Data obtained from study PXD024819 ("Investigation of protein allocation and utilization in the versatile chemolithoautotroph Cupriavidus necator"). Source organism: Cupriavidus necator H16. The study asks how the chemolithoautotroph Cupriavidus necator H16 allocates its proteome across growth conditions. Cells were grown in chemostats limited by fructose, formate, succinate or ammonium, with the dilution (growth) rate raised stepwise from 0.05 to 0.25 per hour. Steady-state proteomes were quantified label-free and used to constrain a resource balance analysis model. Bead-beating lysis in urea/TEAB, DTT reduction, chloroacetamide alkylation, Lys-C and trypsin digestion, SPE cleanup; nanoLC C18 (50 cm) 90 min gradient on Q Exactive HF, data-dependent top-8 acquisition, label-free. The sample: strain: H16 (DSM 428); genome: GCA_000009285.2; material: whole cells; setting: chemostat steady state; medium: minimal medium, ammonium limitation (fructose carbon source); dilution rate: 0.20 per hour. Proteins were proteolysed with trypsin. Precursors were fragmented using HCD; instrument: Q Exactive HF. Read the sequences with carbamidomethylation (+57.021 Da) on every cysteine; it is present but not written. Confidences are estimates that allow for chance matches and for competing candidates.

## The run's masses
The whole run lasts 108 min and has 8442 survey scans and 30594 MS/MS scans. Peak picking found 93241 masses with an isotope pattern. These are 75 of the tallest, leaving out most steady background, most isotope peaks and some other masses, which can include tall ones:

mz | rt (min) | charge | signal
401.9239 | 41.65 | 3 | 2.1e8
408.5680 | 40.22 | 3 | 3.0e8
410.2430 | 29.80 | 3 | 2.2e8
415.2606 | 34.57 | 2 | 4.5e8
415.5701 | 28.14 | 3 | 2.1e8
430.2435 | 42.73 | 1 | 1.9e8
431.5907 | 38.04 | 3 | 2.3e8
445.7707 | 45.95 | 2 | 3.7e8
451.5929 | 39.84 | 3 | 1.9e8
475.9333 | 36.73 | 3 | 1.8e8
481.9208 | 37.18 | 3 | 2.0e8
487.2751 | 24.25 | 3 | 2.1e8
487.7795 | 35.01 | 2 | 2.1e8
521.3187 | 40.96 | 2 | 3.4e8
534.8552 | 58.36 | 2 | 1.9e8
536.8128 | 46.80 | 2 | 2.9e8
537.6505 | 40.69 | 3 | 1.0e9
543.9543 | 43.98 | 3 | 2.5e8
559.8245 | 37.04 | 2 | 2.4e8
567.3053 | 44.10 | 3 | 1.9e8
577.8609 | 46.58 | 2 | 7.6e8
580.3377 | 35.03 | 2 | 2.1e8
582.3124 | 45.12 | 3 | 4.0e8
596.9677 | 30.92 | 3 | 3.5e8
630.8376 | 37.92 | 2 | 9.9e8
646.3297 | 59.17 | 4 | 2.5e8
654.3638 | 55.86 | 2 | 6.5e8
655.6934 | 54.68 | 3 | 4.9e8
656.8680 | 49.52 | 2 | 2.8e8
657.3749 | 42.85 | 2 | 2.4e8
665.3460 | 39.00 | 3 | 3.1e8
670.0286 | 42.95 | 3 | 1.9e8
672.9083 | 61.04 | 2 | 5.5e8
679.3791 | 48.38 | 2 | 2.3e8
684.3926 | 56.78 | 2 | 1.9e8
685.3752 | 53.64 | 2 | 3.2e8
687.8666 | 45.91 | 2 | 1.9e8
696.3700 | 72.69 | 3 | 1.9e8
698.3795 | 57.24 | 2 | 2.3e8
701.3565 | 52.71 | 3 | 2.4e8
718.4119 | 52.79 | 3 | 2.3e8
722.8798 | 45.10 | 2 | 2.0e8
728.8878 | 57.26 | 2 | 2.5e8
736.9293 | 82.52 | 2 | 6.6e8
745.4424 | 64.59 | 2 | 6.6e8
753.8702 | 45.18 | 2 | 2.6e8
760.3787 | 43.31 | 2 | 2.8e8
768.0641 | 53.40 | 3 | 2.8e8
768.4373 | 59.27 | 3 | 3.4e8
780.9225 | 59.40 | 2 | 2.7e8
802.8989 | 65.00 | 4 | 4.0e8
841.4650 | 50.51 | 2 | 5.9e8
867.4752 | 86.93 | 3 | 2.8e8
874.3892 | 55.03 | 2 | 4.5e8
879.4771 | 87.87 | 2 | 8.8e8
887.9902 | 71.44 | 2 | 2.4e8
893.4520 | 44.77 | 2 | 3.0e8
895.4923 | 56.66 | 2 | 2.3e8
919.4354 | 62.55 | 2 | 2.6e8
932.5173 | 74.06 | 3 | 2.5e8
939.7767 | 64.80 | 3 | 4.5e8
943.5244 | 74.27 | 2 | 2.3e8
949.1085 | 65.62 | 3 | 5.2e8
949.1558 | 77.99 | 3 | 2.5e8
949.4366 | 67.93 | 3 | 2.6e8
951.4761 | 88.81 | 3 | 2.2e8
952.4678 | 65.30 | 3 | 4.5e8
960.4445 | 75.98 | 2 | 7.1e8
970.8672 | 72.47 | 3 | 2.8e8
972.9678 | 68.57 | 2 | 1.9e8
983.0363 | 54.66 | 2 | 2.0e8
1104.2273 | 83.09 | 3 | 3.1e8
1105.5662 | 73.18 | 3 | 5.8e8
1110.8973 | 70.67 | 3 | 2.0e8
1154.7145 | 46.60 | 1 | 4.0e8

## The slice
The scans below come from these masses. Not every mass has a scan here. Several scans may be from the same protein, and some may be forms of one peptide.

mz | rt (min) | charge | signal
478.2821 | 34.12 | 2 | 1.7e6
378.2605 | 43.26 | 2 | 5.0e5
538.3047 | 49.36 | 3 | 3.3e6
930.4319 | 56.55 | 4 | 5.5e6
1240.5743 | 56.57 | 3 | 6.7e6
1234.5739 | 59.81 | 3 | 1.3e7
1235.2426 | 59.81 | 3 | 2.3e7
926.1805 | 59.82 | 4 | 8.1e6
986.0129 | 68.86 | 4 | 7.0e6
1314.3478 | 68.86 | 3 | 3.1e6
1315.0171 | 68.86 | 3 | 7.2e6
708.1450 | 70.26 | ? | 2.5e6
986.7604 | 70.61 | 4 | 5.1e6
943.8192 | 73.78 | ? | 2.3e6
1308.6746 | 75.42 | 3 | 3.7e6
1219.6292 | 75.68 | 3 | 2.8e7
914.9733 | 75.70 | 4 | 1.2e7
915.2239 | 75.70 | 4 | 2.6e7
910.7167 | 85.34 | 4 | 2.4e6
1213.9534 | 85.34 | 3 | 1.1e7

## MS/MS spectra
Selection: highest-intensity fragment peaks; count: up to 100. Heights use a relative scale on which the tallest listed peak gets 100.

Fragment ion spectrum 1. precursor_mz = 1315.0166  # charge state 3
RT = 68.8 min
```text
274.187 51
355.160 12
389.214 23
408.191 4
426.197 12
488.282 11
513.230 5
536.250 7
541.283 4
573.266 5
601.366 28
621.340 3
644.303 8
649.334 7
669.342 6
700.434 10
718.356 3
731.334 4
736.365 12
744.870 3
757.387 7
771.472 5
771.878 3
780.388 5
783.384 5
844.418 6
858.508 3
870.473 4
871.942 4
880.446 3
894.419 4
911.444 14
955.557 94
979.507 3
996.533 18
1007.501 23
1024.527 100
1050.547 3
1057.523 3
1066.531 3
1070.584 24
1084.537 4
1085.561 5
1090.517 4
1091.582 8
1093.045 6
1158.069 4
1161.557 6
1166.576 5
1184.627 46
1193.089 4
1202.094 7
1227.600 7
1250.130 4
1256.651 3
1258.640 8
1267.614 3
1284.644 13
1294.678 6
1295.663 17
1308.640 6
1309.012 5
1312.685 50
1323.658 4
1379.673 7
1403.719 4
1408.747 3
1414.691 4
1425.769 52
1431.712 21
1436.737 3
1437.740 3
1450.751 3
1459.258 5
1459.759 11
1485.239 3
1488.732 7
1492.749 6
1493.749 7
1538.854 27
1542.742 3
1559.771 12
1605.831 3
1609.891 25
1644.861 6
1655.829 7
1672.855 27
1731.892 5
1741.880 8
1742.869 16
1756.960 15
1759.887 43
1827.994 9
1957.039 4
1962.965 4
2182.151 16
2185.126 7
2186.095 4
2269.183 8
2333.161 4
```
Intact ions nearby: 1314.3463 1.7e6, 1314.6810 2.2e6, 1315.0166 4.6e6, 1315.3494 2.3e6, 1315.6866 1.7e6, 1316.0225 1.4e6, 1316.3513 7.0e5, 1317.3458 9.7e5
Best match: QRQQQNQLPYFGALSPQEAFALLQNDPSAVLVDVR with an M+2 precursor, very high
Peak identities: 274.187: y(2); 355.160: internal PQE; 389.214: y(3); 408.191: internal PYF; 426.197: internal PQEA; 488.282: y(4); 536.250: internal PYFGA; 541.283: b(4); 573.266: internal PQEAF; 601.366: y(5); 644.303: internal PQEAFA; 649.334: internal PYFGAL; 669.342: b(5); 700.434: y(6); 736.365: b(12)-NH3++; 744.870: b(12)++; 771.472: y(7); 771.878: b(13)-NH3++; 780.388: b(13)++; 783.384: b(6); 858.508: y(8); 870.473: y(16)-NH3++; 871.942: b(15)-NH3++; 880.446: b(15)++; 894.419: b(7)-NH3; 911.444: b(7); 955.557: y(9); 996.533: a(8); 1007.501: b(8)-NH3; 1024.527: b(8); 1057.523: b(18)++; 1070.584: y(10); 1084.537: b(19)-NH3++; 1091.582: y(20)++; 1093.045: b(19)++; 1158.069: b(20)-NH3++; 1166.576: b(20)++; 1184.627: y(11); 1193.089: b(21)-H2O++; 1202.094: b(21)++; 1250.130: b(22)-NH3++; 1256.651: a(10); 1258.640: b(22)++; 1267.614: b(10)-NH3; 1284.644: b(10); 1294.678: y(12)-H2O; 1295.663: y(12)-NH3; 1312.685: y(12); 1403.719: a(11); 1408.747: y(13)-NH3; 1414.691: b(11)-NH3; 1425.769: y(13); 1431.712: b(11); 1450.751: y(27)-NH3++; 1459.258: y(27)++; 1459.759: y(27)++ isotope; 1485.239: b(26)-NH3++; 1488.732: b(12); 1493.749: b(26)++; 1538.854: y(14); 1542.742: b(13)-NH3; 1559.771: b(13); 1609.891: y(15); 1644.861: a(14); 1655.829: b(14)-NH3; 1672.855: b(14); 1731.892: a(15); 1741.880: b(15)-H2O; 1742.869: b(15)-NH3; 1756.960: y(16); 1759.887: b(15); 1827.994: y(17); 1957.039: y(18); 2182.151: y(20); 2269.183: y(21)

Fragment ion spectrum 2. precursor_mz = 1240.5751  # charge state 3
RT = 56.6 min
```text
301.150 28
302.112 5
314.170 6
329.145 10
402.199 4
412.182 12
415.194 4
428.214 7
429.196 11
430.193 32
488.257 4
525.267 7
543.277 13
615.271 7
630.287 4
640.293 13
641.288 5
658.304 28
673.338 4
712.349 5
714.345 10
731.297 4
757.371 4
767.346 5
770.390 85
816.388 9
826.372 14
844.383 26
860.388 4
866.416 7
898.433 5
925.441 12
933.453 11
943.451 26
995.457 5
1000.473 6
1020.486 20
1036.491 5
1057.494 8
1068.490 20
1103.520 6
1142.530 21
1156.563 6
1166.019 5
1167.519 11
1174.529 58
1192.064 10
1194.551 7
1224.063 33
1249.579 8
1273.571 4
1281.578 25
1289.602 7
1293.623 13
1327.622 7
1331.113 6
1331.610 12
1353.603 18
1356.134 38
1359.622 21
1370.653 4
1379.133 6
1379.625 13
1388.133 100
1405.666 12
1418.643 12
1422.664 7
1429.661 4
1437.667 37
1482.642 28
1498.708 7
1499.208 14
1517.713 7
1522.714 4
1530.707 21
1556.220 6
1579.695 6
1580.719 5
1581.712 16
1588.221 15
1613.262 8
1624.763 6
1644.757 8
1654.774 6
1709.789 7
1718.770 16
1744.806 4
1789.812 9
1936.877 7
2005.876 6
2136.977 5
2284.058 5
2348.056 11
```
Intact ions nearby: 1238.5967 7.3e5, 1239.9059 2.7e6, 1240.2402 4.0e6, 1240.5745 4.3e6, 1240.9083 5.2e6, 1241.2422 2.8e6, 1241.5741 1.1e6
Best match: TQAELDWVGGVDVPDAQFAHVEWM(+15.99)SYPGGAQNAR with an M+2 precursor, very high
Peak identities: 301.150: b(3); 302.112: internal DW; 314.170: internal AEL; 329.145: internal QAE; 402.199: a(4); 412.182: b(4)-H2O; 415.194: internal LDW; 429.196: internal AELD; 430.193: b(4); 488.257: y(4); 525.267: b(5)-H2O; 543.277: b(5); 630.287: internal PDAQFA; 640.293: b(6)-H2O; 658.304: b(6); 673.338: y(7); 770.390: y(8); 816.388: a(7); 826.372: b(7)-H2O; 844.383: b(7); 925.441: b(8)-H2O; 933.453: y(9); 943.451: b(8); 1000.473: b(9); 1020.486: y(10); 1036.491: y(19)-CH4SO++; 1057.494: b(10); 1068.490: y(19)++; 1103.520: y(11)-CH4SO; 1142.530: y(21)-CH4SO++; 1156.563: b(11); 1166.019: y(21)-NH3++; 1167.519: y(11); 1174.529: y(21)++; 1192.064: y(22)-CH4SO++; 1224.063: y(22)++; 1249.579: y(23)-CH4SO++; 1281.578: y(23)++; 1289.602: y(12)-CH4SO; 1327.622: y(25)-CH4SO++; 1331.113: y(24)++; 1331.610: y(24)++ isotope; 1353.603: y(12); 1356.134: y(26)-CH4SO++; 1359.622: y(25)++; 1370.653: b(13); 1379.133: y(26)-H2O++; 1379.625: y(26)-NH3++; 1388.133: y(26)++; 1405.666: y(27)-CH4SO++; 1418.643: y(13)-CH4SO; 1437.667: y(27)++; 1482.642: y(13); 1498.708: y(28)-CH4SO++; 1499.208: y(28)-CH4SO++ isotope; 1517.713: y(14)-CH4SO; 1530.707: y(28)++; 1556.220: y(29)-CH4SO++; 1579.695: y(29)-NH3++; 1581.712: y(14); 1588.221: y(29)++; 1644.757: y(30)++; 1654.774: y(15)-CH4SO; 1718.770: y(15); 1744.806: y(32)++; 1789.812: y(16); 1936.877: y(17); 2284.058: y(21)-CH4SO; 2348.056: y(21)

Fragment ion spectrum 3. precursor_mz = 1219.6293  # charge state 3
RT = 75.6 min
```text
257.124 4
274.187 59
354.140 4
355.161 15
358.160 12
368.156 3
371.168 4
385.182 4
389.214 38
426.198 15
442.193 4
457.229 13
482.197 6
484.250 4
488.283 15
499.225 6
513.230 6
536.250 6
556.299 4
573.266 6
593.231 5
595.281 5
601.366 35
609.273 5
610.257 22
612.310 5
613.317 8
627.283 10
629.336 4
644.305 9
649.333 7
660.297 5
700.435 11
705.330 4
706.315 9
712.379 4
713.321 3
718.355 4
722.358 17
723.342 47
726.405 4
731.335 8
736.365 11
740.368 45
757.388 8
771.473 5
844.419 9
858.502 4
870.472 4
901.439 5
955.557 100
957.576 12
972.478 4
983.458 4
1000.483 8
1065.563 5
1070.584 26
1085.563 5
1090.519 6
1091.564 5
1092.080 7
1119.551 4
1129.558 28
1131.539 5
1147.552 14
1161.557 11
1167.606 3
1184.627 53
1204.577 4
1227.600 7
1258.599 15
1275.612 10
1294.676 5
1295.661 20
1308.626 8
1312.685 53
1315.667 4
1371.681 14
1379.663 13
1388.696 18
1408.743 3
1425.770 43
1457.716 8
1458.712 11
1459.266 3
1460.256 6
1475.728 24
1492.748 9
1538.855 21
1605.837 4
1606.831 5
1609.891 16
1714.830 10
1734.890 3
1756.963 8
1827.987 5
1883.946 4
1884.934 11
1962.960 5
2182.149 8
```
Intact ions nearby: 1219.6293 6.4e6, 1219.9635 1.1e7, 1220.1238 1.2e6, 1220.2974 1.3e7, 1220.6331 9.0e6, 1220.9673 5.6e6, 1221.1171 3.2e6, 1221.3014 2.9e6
Best match: QQQNQLPYFGALSPQEAFALLQNDPSAVLVDVR, very high
Peak identities: 257.124: b(2); 274.187: y(2); 355.161: internal PQE; 368.156: b(3)-NH3; 371.168: internal QQN; 385.182: b(3); 389.214: y(3); 426.198: internal PQEA; 442.193: internal SPQE; 482.197: b(4)-NH3; 484.250: internal QNQL; 488.283: y(4); 499.225: b(4); 536.250: internal PYFGA; 573.266: internal PQEAF; 601.366: y(5); 609.273: b(5)-H2O; 610.257: b(5)-NH3; 627.283: b(5); 644.305: internal PQEAFA; 649.333: internal PYFGAL; 700.435: y(6); 712.379: a(6); 722.358: b(6)-H2O; 723.342: b(6)-NH3; 740.368: b(6); 771.473: y(7); 858.502: y(8); 870.472: y(16)-NH3++; 955.557: y(9); 983.458: b(8)-NH3; 1000.483: b(8); 1070.584: y(10); 1091.564: y(30)+++; 1119.551: a(9); 1147.552: b(9); 1167.606: y(11)-NH3; 1184.627: y(11); 1204.577: b(10); 1275.612: b(11); 1294.676: y(12)-H2O; 1295.661: y(12)-NH3; 1312.685: y(12); 1371.681: b(12)-NH3; 1388.696: b(12); 1408.743: y(13)-NH3; 1425.770: y(13); 1457.716: b(13)-H2O; 1458.712: b(13)-NH3; 1459.266: y(27)++; 1475.728: b(13); 1538.855: y(14); 1609.891: y(15); 1756.963: y(16); 1827.987: y(17); 2182.149: y(20)
Probable second peptide in the scan: DIEVVGINDLLEPDYLAYM(+15.99)LK (2+, m/z 1220.12): 358.160: b(3); 457.229: b(4); 556.299: b(5); 613.317: b(6); 726.405: b(7); 1129.558: y(9); 1258.599: y(10); 1883.946: y(16)

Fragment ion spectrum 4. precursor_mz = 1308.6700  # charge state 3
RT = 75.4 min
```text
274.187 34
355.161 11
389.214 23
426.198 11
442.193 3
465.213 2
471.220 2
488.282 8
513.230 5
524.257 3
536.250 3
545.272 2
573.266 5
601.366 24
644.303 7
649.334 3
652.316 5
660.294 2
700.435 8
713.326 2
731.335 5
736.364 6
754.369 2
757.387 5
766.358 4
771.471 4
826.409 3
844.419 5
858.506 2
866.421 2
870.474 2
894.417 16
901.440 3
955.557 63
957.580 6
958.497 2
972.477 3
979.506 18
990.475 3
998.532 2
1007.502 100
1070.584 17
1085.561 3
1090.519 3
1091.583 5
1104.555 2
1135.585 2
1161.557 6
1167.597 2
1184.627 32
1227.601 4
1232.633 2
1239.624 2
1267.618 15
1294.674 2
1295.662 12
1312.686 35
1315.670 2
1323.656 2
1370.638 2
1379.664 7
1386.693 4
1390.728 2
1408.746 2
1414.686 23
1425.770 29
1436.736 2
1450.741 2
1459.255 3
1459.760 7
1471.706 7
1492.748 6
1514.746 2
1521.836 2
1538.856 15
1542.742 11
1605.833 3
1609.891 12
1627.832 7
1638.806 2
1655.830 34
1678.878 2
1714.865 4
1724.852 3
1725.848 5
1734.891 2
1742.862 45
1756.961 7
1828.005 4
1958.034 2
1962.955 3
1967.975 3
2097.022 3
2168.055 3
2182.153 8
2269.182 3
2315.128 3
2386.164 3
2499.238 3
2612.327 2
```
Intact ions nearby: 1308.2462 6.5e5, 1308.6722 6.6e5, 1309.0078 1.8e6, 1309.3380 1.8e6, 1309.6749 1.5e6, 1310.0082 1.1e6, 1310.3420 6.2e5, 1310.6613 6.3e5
Relative to scan 3, the neutral mass is about 267.12 Da heavier. Shared peaks include that scan's y(12), y(13), y(14), y(15), y(16), y(17), y(20) and y(27)++. Shifted by that mass: that scan's b(2) to 524.257 (b(4) here), b(3) to 652.316 (b(5) here), b(4) to 766.358 (b(6) here), b(5) to 894.417 (b(7) here), b(6) to 1007.502 (b(8) here).
Best match: (-17.03)-QRQQQNQLPYFGALSPQEAFALLQNDPSAVLVDVR, very high
Peak identities: 274.187: y(2); 355.161: internal PQE; 389.214: y(3); 426.198: internal PQEA; 442.193: internal SPQE; 465.213: internal PYFG; 471.220: internal LQND; 488.282: y(4); 524.257: b(4); 536.250: internal PYFGA; 573.266: internal PQEAF; 601.366: y(5); 644.303: internal PQEAFA; 649.334: internal PYFGAL; 652.316: b(5); 700.435: y(6); 736.364: b(12)++; 766.358: b(6); 771.471: y(7); 858.506: y(8); 866.421: a(7); 870.474: y(16)-NH3++; 894.417: b(7); 955.557: y(9); 979.506: a(8); 990.475: b(8)-NH3; 1007.502: b(8); 1070.584: y(10); 1091.583: y(20)++; 1104.555: b(9); 1167.597: y(11)-NH3; 1184.627: y(11); 1239.624: a(10); 1267.618: b(10); 1294.674: y(12)-H2O; 1295.662: y(12)-NH3; 1312.686: y(12); 1386.693: a(11); 1408.746: y(13)-NH3; 1414.686: b(11); 1425.770: y(13); 1450.741: y(27)-NH3++; 1459.255: y(27)++; 1459.760: y(27)++ isotope; 1471.706: b(12); 1514.746: a(13); 1521.836: y(14)-NH3; 1538.856: y(14); 1542.742: b(13); 1609.891: y(15); 1627.832: y(30)-H2O++; 1638.806: b(14)-NH3; 1655.830: b(14); 1714.865: a(15); 1724.852: b(15)-H2O; 1725.848: b(15)-NH3; 1742.862: b(15); 1756.961: y(16); 1828.005: y(17); 1967.975: b(17); 2097.022: b(18); 2168.055: b(19); 2182.153: y(20); 2269.182: y(21); 2315.128: b(20); 2386.164: b(21); 2499.238: b(22); 2612.327: b(23)

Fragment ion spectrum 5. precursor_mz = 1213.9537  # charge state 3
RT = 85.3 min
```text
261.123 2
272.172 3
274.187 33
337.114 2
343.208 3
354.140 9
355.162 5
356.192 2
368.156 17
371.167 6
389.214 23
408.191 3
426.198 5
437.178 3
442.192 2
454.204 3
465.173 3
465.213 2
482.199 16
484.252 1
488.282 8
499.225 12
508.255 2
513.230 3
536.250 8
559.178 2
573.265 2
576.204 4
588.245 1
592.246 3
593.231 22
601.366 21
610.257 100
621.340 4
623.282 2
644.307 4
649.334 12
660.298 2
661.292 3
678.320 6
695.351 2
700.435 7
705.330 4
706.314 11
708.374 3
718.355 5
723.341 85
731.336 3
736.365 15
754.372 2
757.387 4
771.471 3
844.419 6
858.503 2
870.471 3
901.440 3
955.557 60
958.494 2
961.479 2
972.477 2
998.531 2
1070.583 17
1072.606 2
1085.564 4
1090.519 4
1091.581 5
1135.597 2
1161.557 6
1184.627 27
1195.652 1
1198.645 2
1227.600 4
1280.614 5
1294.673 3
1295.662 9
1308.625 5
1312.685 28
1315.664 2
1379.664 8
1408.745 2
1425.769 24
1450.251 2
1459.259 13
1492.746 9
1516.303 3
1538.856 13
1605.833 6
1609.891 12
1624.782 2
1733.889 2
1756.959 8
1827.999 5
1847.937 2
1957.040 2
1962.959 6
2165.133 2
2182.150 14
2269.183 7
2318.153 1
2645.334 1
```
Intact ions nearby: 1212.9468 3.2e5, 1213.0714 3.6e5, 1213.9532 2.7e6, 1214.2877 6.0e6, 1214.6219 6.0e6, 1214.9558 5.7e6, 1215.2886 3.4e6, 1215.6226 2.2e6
Compared with scan 3, the neutral mass is about 17.03 Da lighter. Recurring here: scan 3's y(12), y(13), y(14), y(15), y(16), y(17), y(20) and y(27)++. Moved by the same mass: scan 3's b(3) to 368.156, b(4) to 482.199, b(5) to 610.257, b(6) to 723.341.
Best match: (-17.03)-QQQNQLPYFGALSPQEAFALLQNDPSAVLVDVR, very high
Peak identities: 261.123: internal PY; 274.187: y(2); 355.162: internal PQE; 356.192: internal NQL; 368.156: b(3); 371.167: internal QQN; 389.214: y(3); 408.191: internal PYF; 426.198: internal PQEA; 442.192: internal SPQE; 454.204: a(4); 465.173: b(4)-NH3; 465.213: internal PYFG; 482.199: b(4); 484.252: internal QNQL; 488.282: y(4); 499.225: internal QQNQ; 536.250: internal PYFGA; 573.265: internal PQEAF; 592.246: b(5)-H2O; 593.231: b(5)-NH3; 601.366: y(5); 610.257: b(5); 644.307: internal PQEAFA; 649.334: internal PYFGAL; 695.351: a(6); 700.435: y(6); 705.330: b(6)-H2O; 706.314: b(6)-NH3; 723.341: b(6); 771.471: y(7); 858.503: y(8); 870.471: y(16)-NH3++; 955.557: y(9); 1070.583: y(10); 1091.581: y(20)++; 1184.627: y(11); 1294.673: y(12)-H2O; 1295.662: y(12)-NH3; 1312.685: y(12); 1408.745: y(13)-NH3; 1425.769: y(13); 1450.251: y(27)-H2O++; 1459.259: y(27)++; 1538.856: y(14); 1609.891: y(15); 1756.959: y(16); 1827.999: y(17); 1957.040: y(18); 2165.133: y(20)-NH3; 2182.150: y(20); 2269.183: y(21)

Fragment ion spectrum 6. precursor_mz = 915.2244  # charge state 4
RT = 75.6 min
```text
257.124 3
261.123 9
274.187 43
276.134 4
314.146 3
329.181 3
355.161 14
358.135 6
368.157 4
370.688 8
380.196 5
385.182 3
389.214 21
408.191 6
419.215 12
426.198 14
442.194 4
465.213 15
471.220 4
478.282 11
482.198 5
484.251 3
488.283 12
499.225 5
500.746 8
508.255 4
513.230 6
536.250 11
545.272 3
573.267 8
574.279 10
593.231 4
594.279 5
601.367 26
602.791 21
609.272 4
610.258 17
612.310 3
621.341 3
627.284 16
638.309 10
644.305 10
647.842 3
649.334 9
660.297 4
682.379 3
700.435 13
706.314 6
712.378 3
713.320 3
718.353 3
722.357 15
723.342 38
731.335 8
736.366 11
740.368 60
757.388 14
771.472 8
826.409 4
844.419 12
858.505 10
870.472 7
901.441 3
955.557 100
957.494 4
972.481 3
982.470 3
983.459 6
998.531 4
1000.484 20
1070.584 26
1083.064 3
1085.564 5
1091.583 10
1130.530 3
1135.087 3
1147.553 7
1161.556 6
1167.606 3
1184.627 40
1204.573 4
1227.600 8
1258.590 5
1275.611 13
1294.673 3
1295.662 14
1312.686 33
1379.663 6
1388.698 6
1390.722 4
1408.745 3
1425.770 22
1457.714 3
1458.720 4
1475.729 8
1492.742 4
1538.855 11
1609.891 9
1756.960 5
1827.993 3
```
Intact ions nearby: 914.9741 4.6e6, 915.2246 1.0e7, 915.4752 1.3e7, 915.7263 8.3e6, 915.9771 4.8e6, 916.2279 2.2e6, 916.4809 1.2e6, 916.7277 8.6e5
Best match: QQQNQLPYFGALSPQEAFALLQNDPSAVLVDVR with an M+1 precursor, very high
Peak identities: 257.124: b(2); 261.123: internal PY; 274.187: y(2); 276.134: internal FGA; 329.181: internal GALS; 355.161: internal PQE; 358.135: internal QND; 368.157: b(3)-NH3; 385.182: b(3); 389.214: y(3); 408.191: internal PYF; 426.198: internal PQEA; 442.194: internal SPQE; 465.213: internal PYFG; 471.220: internal LQND; 478.282: y(9)++; 482.198: b(4)-NH3; 484.251: internal QNQL; 488.283: y(4); 499.225: b(4); 536.250: internal PYFGA; 573.267: internal PQEAF; 601.367: y(5); 609.272: b(5)-H2O; 610.258: b(5)-NH3; 627.284: b(5); 644.305: internal PQEAFA; 647.842: y(12)-H2O++; 649.334: internal PYFGAL; 700.435: y(6); 712.378: a(6); 722.357: b(6)-H2O; 723.342: b(6)-NH3; 740.368: b(6); 771.472: y(7); 858.505: y(8); 870.472: y(16)-NH3++; 955.557: y(9); 982.470: b(8)-H2O; 983.459: b(8)-NH3; 1000.484: b(8); 1070.584: y(10); 1083.064: y(20)-NH3++; 1091.583: y(20)++; 1130.530: b(9)-NH3; 1135.087: y(21)++; 1147.553: b(9); 1167.606: y(11)-NH3; 1184.627: y(11); 1204.573: b(10); 1258.590: b(11)-NH3; 1275.611: b(11); 1294.673: y(12)-H2O; 1295.662: y(12)-NH3; 1312.686: y(12); 1388.698: b(12); 1408.745: y(13)-NH3; 1425.770: y(13); 1457.714: b(13)-H2O; 1458.720: b(13)-H2O isotope; 1475.729: b(13); 1538.855: y(14); 1609.891: y(15); 1756.960: y(16); 1827.993: y(17)

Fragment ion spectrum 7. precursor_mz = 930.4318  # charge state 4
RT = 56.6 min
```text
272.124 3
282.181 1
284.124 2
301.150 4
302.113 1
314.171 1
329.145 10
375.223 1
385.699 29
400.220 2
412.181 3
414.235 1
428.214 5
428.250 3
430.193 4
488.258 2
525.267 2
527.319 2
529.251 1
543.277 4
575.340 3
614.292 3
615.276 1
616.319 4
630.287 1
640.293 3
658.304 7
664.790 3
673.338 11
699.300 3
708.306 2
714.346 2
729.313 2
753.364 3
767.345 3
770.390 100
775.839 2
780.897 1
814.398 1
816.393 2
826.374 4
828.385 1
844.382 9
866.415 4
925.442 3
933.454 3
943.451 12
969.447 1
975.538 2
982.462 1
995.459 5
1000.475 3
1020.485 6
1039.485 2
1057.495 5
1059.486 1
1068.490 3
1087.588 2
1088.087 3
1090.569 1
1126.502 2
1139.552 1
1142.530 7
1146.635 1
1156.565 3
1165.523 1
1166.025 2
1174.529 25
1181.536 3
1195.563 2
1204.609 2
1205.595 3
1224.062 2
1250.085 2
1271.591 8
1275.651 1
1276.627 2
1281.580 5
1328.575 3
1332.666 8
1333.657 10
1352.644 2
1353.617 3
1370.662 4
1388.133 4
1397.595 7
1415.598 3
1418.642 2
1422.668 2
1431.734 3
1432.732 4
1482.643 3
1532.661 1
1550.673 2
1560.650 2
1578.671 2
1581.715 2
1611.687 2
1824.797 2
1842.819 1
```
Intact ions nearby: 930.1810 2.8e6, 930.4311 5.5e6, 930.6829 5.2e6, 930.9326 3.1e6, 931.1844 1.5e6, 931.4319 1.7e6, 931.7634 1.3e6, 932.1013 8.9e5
Best match: TQAELDWVGGVDVPDAQFAHVEWM(+15.99)SYPGGAQNAR with an M+1 precursor, very high
Peak identities: 272.124: internal GVD; 284.124: b(3)-NH3; 301.150: b(3); 302.113: internal DW; 314.171: internal AEL; 329.145: internal QAE; 385.699: y(8)++; 412.181: b(4)-H2O; 430.193: b(4); 488.258: y(4); 525.267: b(5)-H2O; 543.277: b(5); 616.319: y(6); 630.287: internal PDAQFA; 640.293: b(6)-H2O; 658.304: b(6); 673.338: y(7); 753.364: y(8)-NH3; 770.390: y(8); 816.393: a(7); 826.374: b(7)-H2O; 844.382: b(7); 925.442: b(8)-H2O; 933.454: y(9); 943.451: b(8); 982.462: b(9)-H2O; 1000.475: b(9); 1020.485: y(10); 1039.485: b(10)-H2O; 1057.495: b(10); 1059.486: y(19)-H2O++; 1068.490: y(19)++; 1142.530: y(21)-CH4SO++; 1156.565: b(11); 1165.523: y(21)-H2O++; 1166.025: y(21)-NH3++; 1174.529: y(21)++; 1224.062: y(22)++; 1271.591: b(12); 1281.580: y(23)++; 1352.644: b(13)-H2O; 1370.662: b(13); 1388.133: y(26)++; 1418.642: y(13)-CH4SO; 1482.643: y(13); 1581.715: y(14)

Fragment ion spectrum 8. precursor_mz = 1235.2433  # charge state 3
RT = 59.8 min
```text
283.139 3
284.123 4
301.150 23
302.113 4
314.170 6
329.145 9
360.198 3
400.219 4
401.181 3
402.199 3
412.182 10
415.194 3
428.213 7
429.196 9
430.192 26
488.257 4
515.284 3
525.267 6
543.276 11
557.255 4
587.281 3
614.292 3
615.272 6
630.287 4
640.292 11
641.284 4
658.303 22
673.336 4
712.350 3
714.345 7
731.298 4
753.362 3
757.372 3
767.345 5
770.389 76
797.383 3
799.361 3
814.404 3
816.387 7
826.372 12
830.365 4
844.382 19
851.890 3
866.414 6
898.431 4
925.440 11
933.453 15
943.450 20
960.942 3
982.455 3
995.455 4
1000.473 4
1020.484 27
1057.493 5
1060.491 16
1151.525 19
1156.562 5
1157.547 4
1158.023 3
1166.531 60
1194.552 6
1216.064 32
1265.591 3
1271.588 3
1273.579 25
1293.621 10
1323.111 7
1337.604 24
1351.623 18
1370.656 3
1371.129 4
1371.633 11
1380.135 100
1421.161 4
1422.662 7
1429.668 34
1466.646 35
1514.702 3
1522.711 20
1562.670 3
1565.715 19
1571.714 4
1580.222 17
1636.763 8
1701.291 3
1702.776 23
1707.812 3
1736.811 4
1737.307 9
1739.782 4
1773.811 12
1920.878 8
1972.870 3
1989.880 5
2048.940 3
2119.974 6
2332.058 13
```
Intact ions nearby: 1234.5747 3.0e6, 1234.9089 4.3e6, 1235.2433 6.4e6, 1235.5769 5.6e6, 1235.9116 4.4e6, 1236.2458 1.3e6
Best match: TQAELDWVGGVDVPDAQFAHVEWMSYPGGAQNAR with an M+2 precursor, very high
Peak identities: 283.139: b(3)-H2O; 284.123: b(3)-NH3; 301.150: b(3); 302.113: internal DW; 314.170: internal AEL; 329.145: internal QAE; 360.198: y(3); 401.181: internal DWV; 402.199: a(4); 412.182: b(4)-H2O; 415.194: internal LDW; 429.196: internal AELD; 430.192: b(4); 488.257: y(4); 515.284: a(5); 525.267: b(5)-H2O; 543.276: b(5); 630.287: internal PDAQFA; 640.292: b(6)-H2O; 658.303: b(6); 673.336: y(7); 753.362: y(8)-NH3; 770.389: y(8); 816.387: a(7); 826.372: b(7)-H2O; 844.382: b(7); 851.890: y(15)++; 925.440: b(8)-H2O; 933.453: y(9); 943.450: b(8); 960.942: y(17)++; 982.455: b(9)-H2O; 1000.473: b(9); 1020.484: y(10); 1057.493: b(10); 1060.491: y(19)++; 1151.525: y(11); 1156.562: b(11); 1158.023: y(21)-NH3++; 1166.531: y(21)++; 1216.064: y(22)++; 1271.588: b(12); 1273.579: y(23)++; 1323.111: y(24)++; 1337.604: y(12); 1351.623: y(25)++; 1370.656: b(13); 1371.129: y(26)-H2O++; 1371.633: y(26)-H2O++ isotope; 1380.135: y(26)++; 1421.161: y(27)-NH3++; 1429.668: y(27)++; 1466.646: y(13); 1522.711: y(28)++; 1565.715: y(14); 1571.714: y(29)-NH3++; 1580.222: y(29)++; 1636.763: y(30)++; 1701.291: y(31)++; 1702.776: y(15); 1736.811: y(32)++; 1737.307: y(32)++ isotope; 1773.811: y(16); 1920.878: y(17); 2048.940: y(18); 2119.974: y(19); 2332.058: y(21)

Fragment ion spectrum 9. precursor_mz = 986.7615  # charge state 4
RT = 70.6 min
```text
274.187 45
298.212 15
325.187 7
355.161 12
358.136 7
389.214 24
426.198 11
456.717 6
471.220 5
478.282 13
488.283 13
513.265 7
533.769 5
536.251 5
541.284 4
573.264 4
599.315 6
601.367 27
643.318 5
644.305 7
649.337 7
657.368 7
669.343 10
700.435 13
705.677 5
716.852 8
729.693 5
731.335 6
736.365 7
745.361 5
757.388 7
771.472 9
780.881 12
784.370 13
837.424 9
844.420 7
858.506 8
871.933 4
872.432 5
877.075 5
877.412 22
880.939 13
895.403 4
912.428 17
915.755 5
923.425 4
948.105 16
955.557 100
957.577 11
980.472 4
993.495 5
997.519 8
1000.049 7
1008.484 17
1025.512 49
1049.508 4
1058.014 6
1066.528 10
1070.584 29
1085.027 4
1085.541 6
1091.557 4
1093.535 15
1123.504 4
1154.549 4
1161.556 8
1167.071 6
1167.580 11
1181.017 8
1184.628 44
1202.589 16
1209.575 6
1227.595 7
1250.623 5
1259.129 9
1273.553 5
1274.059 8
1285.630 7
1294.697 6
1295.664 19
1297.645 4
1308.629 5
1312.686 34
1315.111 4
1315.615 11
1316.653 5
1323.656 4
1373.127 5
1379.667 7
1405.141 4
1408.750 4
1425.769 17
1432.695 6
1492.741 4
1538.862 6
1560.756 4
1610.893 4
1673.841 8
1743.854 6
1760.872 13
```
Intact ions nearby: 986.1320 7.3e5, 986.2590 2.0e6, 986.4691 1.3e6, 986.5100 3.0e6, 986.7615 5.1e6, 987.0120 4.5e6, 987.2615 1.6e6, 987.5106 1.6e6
Best match: QRQQQN(+0.98)QLPYFGALSPQEAFALLQNDPSAVLVDVR with an M+2 precursor, high
Peak identities: 274.187: y(2); 298.212: internal ALL; 355.161: internal PQE; 358.136: internal QND; 389.214: y(3); 426.198: internal PQEA; 456.717: b(7)++; 471.220: internal LQND; 478.282: y(9)++; 488.283: y(4); 513.265: b(8)++; 536.251: internal PYFGA; 541.284: b(4); 573.264: internal PQEAF; 601.367: y(5); 643.318: b(10)++; 644.305: internal PQEAFA; 649.337: internal PYFGAL; 669.343: b(5); 700.435: y(6); 716.852: b(11)++; 745.361: b(12)++; 771.472: y(7); 780.881: b(13)++; 784.370: b(6); 837.424: b(14)++; 858.506: y(8); 871.933: b(15)-H2O++; 872.432: b(15)-NH3++; 880.939: b(15)++; 895.403: b(7)-NH3; 912.428: b(7); 955.557: y(9); 993.495: b(17)++; 997.519: a(8); 1008.484: b(8)-NH3; 1025.512: b(8); 1049.508: b(18)-NH3++; 1058.014: b(18)++; 1070.584: y(10); 1085.027: b(19)-NH3++; 1093.535: b(19)++; 1167.071: b(20)++; 1167.580: b(20)++ isotope; 1184.628: y(11); 1202.589: b(21)++; 1250.623: b(22)-NH3++; 1259.129: b(22)++; 1285.630: b(10); 1295.664: y(12)-NH3; 1312.686: y(12); 1408.750: y(13)-NH3; 1425.769: y(13); 1432.695: b(11); 1538.862: y(14); 1560.756: b(13); 1673.841: b(14); 1743.854: b(15)-NH3; 1760.872: b(15)

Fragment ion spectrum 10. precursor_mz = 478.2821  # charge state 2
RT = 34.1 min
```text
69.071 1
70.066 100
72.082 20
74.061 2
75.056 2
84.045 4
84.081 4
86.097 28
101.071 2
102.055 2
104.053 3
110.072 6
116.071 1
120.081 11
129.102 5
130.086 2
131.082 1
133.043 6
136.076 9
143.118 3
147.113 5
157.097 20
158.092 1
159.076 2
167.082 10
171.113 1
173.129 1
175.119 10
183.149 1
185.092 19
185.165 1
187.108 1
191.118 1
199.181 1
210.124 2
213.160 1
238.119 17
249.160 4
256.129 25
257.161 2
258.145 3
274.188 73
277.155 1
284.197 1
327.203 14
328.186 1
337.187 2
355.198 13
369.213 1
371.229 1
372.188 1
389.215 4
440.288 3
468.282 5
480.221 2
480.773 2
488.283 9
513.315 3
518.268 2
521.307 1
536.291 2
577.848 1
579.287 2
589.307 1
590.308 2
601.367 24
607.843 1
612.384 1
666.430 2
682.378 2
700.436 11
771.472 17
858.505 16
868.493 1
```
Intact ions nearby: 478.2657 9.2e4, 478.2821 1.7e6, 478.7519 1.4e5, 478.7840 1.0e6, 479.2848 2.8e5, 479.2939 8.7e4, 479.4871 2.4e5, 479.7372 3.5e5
Against scan 3, this peptide measures about 2701.32 Da lighter. Shared peaks include scan 3's y(2), y(3), y(4), y(5), y(6), y(7) and y(8).
Best match: PSAVLVDVR, very high
Peak identities: 70.066: immonium P; 72.082: immonium V; 86.097: immonium L/I; 131.082: internal SA-CO; 143.118: internal AV-CO; 157.097: a(2); 158.092: y(1)-NH3; 159.076: internal SA; 167.082: b(2)-H2O; 171.113: internal AV; 175.119: y(1); 185.092: b(2); 185.165: internal VL-CO; 213.160: internal VL; 238.119: b(3)-H2O; 256.129: b(3); 257.161: y(2)-NH3; 258.145: internal SAV; 274.188: y(2); 284.197: internal AVL; 327.203: a(4); 328.186: internal LVD; 337.187: b(4)-H2O; 355.198: b(4); 371.229: internal SAVL; 372.188: y(3)-NH3; 389.215: y(3); 440.288: a(5); 468.282: b(5); 488.283: y(4); 601.367: y(5); 682.378: b(7); 700.436: y(6); 771.472: y(7); 858.505: y(8)

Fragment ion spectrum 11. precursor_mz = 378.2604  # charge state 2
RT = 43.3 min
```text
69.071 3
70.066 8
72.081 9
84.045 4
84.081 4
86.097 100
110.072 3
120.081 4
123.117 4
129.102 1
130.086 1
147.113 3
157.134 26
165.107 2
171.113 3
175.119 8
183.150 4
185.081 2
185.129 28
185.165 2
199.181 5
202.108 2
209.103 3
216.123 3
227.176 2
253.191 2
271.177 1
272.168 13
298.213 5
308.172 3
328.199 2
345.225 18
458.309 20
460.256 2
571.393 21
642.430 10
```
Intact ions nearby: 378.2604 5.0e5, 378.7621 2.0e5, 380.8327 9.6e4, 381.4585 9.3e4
Best match: IALIGLR, very high
Peak identities: 86.097: immonium L/I; 157.134: a(2); 171.113: internal IG; 175.119: y(1); 185.129: b(2); 199.181: internal LI-CO; 227.176: internal LI; 271.177: y(2)-NH3; 298.213: b(3); 328.199: y(3)-NH3; 345.225: y(3); 458.309: y(4); 571.393: y(5); 642.430: y(6)

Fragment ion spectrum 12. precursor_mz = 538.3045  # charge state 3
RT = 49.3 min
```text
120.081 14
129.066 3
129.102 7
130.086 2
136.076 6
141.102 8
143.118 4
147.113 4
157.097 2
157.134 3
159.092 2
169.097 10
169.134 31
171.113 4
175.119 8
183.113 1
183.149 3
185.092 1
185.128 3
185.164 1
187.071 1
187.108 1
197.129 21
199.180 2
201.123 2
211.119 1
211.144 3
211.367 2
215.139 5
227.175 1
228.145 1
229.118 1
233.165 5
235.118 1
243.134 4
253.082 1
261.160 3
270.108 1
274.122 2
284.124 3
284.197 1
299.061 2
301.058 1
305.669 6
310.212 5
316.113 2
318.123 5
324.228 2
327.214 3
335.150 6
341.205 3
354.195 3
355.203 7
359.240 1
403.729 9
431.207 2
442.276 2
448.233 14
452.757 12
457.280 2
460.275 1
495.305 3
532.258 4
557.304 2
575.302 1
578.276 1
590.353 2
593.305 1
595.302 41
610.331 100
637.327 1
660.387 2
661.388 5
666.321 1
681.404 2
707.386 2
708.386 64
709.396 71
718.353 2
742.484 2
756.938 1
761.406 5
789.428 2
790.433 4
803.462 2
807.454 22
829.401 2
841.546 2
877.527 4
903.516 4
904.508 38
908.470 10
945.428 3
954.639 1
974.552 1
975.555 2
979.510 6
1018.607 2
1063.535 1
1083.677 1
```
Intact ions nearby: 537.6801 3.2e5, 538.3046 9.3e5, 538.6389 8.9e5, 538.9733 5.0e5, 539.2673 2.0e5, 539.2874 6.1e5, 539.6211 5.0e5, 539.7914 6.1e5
Best match: ARVPADVPVLFLCR, very high
Peak identities: 120.081: immonium F; 141.102: internal PA-CO; 169.097: internal PA; 169.134: internal VP-CO; 175.119: y(1); 187.071: internal AD; 197.129: internal VP; 211.119: b(2)-NH3; 228.145: b(2); 233.165: internal LF-CO; 261.160: internal LF; 274.122: internal LC; 284.124: internal PAD; 305.669: b(6)++; 310.212: internal PVL; 318.123: y(2)-NH3; 327.214: b(3); 335.150: y(2); 355.203: b(7)++; 403.729: b(8)++; 431.207: y(3)-NH3; 448.233: y(3); 452.757: y(7)++; 457.280: internal PVLF; 495.305: b(5); 578.276: y(4)-NH3; 593.305: b(6)-NH3; 595.302: y(4); 610.331: b(6); 681.404: a(7); 708.386: y(5); 709.396: b(7); 789.428: b(8)-NH3; 790.433: y(6)-NH3; 807.454: y(6); 904.508: y(7); 1018.607: b(10)

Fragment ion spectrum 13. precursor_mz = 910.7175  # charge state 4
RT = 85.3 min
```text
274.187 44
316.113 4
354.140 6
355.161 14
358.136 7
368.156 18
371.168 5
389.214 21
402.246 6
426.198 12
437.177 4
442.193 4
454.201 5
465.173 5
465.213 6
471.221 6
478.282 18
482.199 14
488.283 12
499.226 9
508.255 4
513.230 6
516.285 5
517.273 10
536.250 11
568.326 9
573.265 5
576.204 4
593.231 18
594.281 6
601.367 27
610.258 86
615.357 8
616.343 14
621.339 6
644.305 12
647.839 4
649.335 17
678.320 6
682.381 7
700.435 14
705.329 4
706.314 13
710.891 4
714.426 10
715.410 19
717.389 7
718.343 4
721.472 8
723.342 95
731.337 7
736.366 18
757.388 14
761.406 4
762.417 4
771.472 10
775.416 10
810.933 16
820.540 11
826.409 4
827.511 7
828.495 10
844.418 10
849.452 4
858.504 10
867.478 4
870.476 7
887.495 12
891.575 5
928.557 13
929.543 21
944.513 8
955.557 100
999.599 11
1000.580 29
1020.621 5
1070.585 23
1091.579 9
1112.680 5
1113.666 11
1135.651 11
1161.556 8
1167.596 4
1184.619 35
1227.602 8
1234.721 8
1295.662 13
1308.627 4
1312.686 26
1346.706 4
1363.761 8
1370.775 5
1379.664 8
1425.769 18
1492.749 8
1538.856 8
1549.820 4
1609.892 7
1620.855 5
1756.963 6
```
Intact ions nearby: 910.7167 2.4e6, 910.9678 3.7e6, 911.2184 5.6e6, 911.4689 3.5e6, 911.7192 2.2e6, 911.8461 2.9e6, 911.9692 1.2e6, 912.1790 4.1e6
Same neutral mass as scan 5, at another charge and at about the same time. The peaks in common include scan 5's y(10), y(11), y(12), y(13), y(14), y(15), y(16) and y(20)++.
Best match: (-17.03)-QQQNQLPYFGALSPQEAFALLQNDPSAVLVDVR, very high
Peak identities: 274.187: y(2); 355.161: internal PQE; 358.136: internal QND; 368.156: b(3); 371.168: internal QQN; 389.214: y(3); 426.198: internal PQEA; 442.193: internal SPQE; 454.201: a(4); 465.173: b(4)-NH3; 465.213: internal PYFG; 471.221: internal LQND; 478.282: y(9)++; 482.199: b(4); 488.283: y(4); 499.226: internal QQNQ; 536.250: internal PYFGA; 573.265: internal PQEAF; 593.231: b(5)-NH3; 601.367: y(5); 610.258: b(5); 644.305: internal PQEAFA; 647.839: y(12)-H2O++; 649.335: internal PYFGAL; 700.435: y(6); 705.329: b(6)-H2O; 706.314: b(6)-NH3; 723.342: b(6); 771.472: y(7); 858.504: y(8); 870.476: y(16)-NH3++; 955.557: y(9); 1070.585: y(10); 1091.579: y(20)++; 1167.596: y(11)-NH3; 1184.619: y(11); 1295.662: y(12)-NH3; 1312.686: y(12); 1425.769: y(13); 1538.856: y(14); 1609.892: y(15); 1756.963: y(16)

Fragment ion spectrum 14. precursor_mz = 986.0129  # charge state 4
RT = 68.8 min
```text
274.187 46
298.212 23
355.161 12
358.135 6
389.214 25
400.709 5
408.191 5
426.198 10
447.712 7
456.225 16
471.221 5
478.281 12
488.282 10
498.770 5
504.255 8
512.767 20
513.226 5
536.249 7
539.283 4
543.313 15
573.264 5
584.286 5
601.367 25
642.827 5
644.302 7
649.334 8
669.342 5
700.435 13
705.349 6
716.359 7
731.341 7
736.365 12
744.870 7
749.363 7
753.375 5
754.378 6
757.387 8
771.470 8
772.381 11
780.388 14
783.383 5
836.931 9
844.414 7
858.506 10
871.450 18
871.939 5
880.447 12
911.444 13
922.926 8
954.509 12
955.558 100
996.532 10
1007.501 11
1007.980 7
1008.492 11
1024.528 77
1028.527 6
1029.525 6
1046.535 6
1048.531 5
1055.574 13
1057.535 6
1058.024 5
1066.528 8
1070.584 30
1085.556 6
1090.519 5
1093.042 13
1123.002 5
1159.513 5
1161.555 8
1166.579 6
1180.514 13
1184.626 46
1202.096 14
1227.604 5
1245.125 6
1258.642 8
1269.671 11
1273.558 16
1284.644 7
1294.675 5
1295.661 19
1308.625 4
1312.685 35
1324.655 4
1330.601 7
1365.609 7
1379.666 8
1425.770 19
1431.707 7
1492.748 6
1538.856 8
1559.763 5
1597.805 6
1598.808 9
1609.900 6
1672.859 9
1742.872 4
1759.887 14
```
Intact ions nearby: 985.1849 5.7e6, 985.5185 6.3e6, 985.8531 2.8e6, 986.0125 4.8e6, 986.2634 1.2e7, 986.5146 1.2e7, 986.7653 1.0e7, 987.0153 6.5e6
Compared with scan 4, this peptide measures about 17.03 Da heavier. The peaks in common include that scan's y(8), y(9), y(10), y(11), y(12), y(13), y(14) and y(15). Moved by the same mass: scan 4's b(5) to 669.342, b(6) to 783.383, b(7) to 911.444, b(8) to 1024.528, b(10) to 1284.644.
Best match: QRQQQNQLPYFGALSPQEAFALLQNDPSAVLVDVR, very high
Peak identities: 274.187: y(2); 298.212: internal ALL; 355.161: internal PQE; 358.135: internal QND; 389.214: y(3); 408.191: internal PYF; 426.198: internal PQEA; 447.712: b(7)-NH3++; 456.225: b(7)++; 471.221: internal LQND; 478.281: y(9)++; 488.282: y(4); 504.255: b(8)-NH3++; 512.767: b(8)++; 536.249: internal PYFGA; 573.264: internal PQEAF; 601.367: y(5); 642.827: b(10)++; 644.302: internal PQEAFA; 649.334: internal PYFGAL; 669.342: b(5); 700.435: y(6); 716.359: b(11)++; 744.870: b(12)++; 771.470: y(7); 780.388: b(13)++; 783.383: b(6); 836.931: b(14)++; 858.506: y(8); 871.450: b(15)-H2O++; 871.939: b(15)-NH3++; 880.447: b(15)++; 911.444: b(7); 955.558: y(9); 996.532: a(8); 1007.501: b(8)-NH3; 1024.528: b(8); 1070.584: y(10); 1093.042: b(19)++; 1166.579: b(20)++; 1184.626: y(11); 1202.096: b(21)++; 1258.642: b(22)++; 1284.644: b(10); 1294.675: y(12)-H2O; 1295.661: y(12)-NH3; 1312.685: y(12); 1425.770: y(13); 1431.707: b(11); 1538.856: y(14); 1559.763: b(13); 1609.900: y(15); 1672.859: b(14); 1742.872: b(15)-NH3; 1759.887: b(15)
Probable second peptide in the scan: MAGLAFSAPSIPLVNNVDVAIVNDPDAIK (3+, m/z 984.52): 543.313: y(5); 749.363: b(8); 772.381: y(7); 1046.535: b(11); 1055.574: y(10); 1269.671: y(12)

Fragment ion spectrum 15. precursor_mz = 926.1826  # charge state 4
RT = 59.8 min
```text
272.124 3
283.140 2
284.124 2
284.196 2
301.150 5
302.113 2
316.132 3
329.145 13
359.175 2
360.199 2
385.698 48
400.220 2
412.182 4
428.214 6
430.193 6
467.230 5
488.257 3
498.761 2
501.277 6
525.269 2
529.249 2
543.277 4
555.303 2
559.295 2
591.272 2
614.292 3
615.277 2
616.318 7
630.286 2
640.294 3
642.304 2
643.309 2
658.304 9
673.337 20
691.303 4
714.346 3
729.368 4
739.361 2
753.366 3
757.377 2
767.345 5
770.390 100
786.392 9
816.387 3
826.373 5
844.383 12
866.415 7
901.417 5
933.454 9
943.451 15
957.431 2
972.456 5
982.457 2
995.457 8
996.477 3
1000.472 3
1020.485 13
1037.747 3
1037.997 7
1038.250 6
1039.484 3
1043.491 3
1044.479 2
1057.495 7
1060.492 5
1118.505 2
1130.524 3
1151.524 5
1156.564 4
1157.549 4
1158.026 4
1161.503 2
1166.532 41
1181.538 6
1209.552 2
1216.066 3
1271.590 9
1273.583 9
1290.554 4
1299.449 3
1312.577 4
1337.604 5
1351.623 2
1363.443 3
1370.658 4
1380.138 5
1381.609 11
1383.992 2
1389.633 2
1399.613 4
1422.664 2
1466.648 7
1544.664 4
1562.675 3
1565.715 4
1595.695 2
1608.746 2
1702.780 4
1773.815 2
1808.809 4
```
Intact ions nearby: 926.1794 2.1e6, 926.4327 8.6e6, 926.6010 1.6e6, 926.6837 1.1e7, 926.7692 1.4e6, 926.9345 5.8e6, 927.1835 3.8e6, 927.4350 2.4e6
Best match: TQAELDWVGGVDVPDAQFAHVEWMSYPGGAQNAR, very high
Peak identities: 272.124: internal GVD; 283.140: b(3)-H2O; 284.124: b(3)-NH3; 301.150: b(3); 302.113: internal DW; 316.132: internal EW; 329.145: internal QAE; 360.199: y(3); 385.698: y(8)++; 412.182: b(4)-H2O; 430.193: b(4); 467.230: y(9)++; 488.257: y(4); 525.269: b(5)-H2O; 543.277: b(5); 559.295: y(5); 616.318: y(6); 630.286: internal PDAQFA; 640.294: b(6)-H2O; 658.304: b(6); 673.337: y(7); 753.366: y(8)-NH3; 770.390: y(8); 816.387: a(7); 826.373: b(7)-H2O; 844.383: b(7); 901.417: y(25)+++; 933.454: y(9); 943.451: b(8); 982.457: b(9)-H2O; 1000.472: b(9); 1020.485: y(10); 1039.484: b(10)-H2O; 1057.495: b(10); 1060.492: y(19)++; 1151.524: y(11); 1156.564: b(11); 1158.026: y(21)-NH3++; 1166.532: y(21)++; 1216.066: y(22)++; 1271.590: b(12); 1273.583: y(23)++; 1337.604: y(12); 1351.623: y(25)++; 1370.658: b(13); 1380.138: y(26)++; 1466.648: y(13); 1565.715: y(14); 1702.780: y(15); 1773.815: y(16)
Probable second peptide in the scan: NMITGAAQMDGAILVCSAADGPMPQTR (3+, m/z 926.10): 359.175: b(3); 501.277: y(4); 729.368: y(6); 786.392: y(7); 972.456: y(9); 1043.491: y(10); 1130.524: y(11); 1161.503: b(12); 1290.554: y(12); 1389.633: y(13)

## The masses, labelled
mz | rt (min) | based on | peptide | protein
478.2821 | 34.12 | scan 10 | PSAVLVDVR | Rhodanese-like domain-containing protein (Q0K989)
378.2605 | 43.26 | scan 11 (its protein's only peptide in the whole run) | IALIGLR | aroK (rests on one peptide)
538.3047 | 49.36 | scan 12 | ARVPADVPVLFLCR | Rhodanese-like domain-containing protein (Q0K989)
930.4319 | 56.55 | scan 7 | TQAELDWVGGVDVPDAQFAHVEWM(+15.99)SYPGGAQNAR with an M+1 precursor | Rhodanese-like domain-containing protein (Q0K989)
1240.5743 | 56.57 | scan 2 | TQAELDWVGGVDVPDAQFAHVEWM(+15.99)SYPGGAQNAR with an M+2 precursor | Rhodanese-like domain-containing protein (Q0K989)
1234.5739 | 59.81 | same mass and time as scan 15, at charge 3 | TQAELDWVGGVDVPDAQFAHVEWMSYPGGAQNAR | Rhodanese-like domain-containing protein (Q0K989)
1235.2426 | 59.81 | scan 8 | TQAELDWVGGVDVPDAQFAHVEWMSYPGGAQNAR with an M+2 precursor | Rhodanese-like domain-containing protein (Q0K989)
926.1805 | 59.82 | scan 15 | TQAELDWVGGVDVPDAQFAHVEWMSYPGGAQNAR | Rhodanese-like domain-containing protein (Q0K989)
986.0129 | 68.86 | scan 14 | QRQQQNQLPYFGALSPQEAFALLQNDPSAVLVDVR | Rhodanese-like domain-containing protein (Q0K989)
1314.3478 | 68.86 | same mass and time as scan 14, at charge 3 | QRQQQNQLPYFGALSPQEAFALLQNDPSAVLVDVR | Rhodanese-like domain-containing protein (Q0K989)
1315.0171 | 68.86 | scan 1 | QRQQQNQLPYFGALSPQEAFALLQNDPSAVLVDVR with an M+2 precursor | Rhodanese-like domain-containing protein (Q0K989)
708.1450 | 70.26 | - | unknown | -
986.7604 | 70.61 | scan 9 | QRQQQN(+0.98)QLPYFGALSPQEAFALLQNDPSAVLVDVR with an M+2 precursor | Rhodanese-like domain-containing protein (Q0K989)
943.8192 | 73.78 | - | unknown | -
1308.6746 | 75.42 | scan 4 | (-17.03)-QRQQQNQLPYFGALSPQEAFALLQNDPSAVLVDVR | Rhodanese-like domain-containing protein (Q0K989)
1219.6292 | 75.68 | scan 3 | QQQNQLPYFGALSPQEAFALLQNDPSAVLVDVR | Rhodanese-like domain-containing protein (Q0K989)
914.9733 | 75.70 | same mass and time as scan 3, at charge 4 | QQQNQLPYFGALSPQEAFALLQNDPSAVLVDVR | Rhodanese-like domain-containing protein (Q0K989)
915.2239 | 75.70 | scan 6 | QQQNQLPYFGALSPQEAFALLQNDPSAVLVDVR with an M+1 precursor | Rhodanese-like domain-containing protein (Q0K989)
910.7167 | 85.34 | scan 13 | (-17.03)-QQQNQLPYFGALSPQEAFALLQNDPSAVLVDVR | Rhodanese-like domain-containing protein (Q0K989)
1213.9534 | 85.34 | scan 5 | (-17.03)-QQQNQLPYFGALSPQEAFALLQNDPSAVLVDVR | Rhodanese-like domain-containing protein (Q0K989)

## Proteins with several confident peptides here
- Scans 1, 2, 3, 4, 5, 6, 7, 8, 9, 10, 12, 13, 14 and 15: 5 peptides of Rhodanese-like domain-containing protein (H16_A2336, Q0K989). These scans cover residues 13-81 and 88-101 of its 154 residues.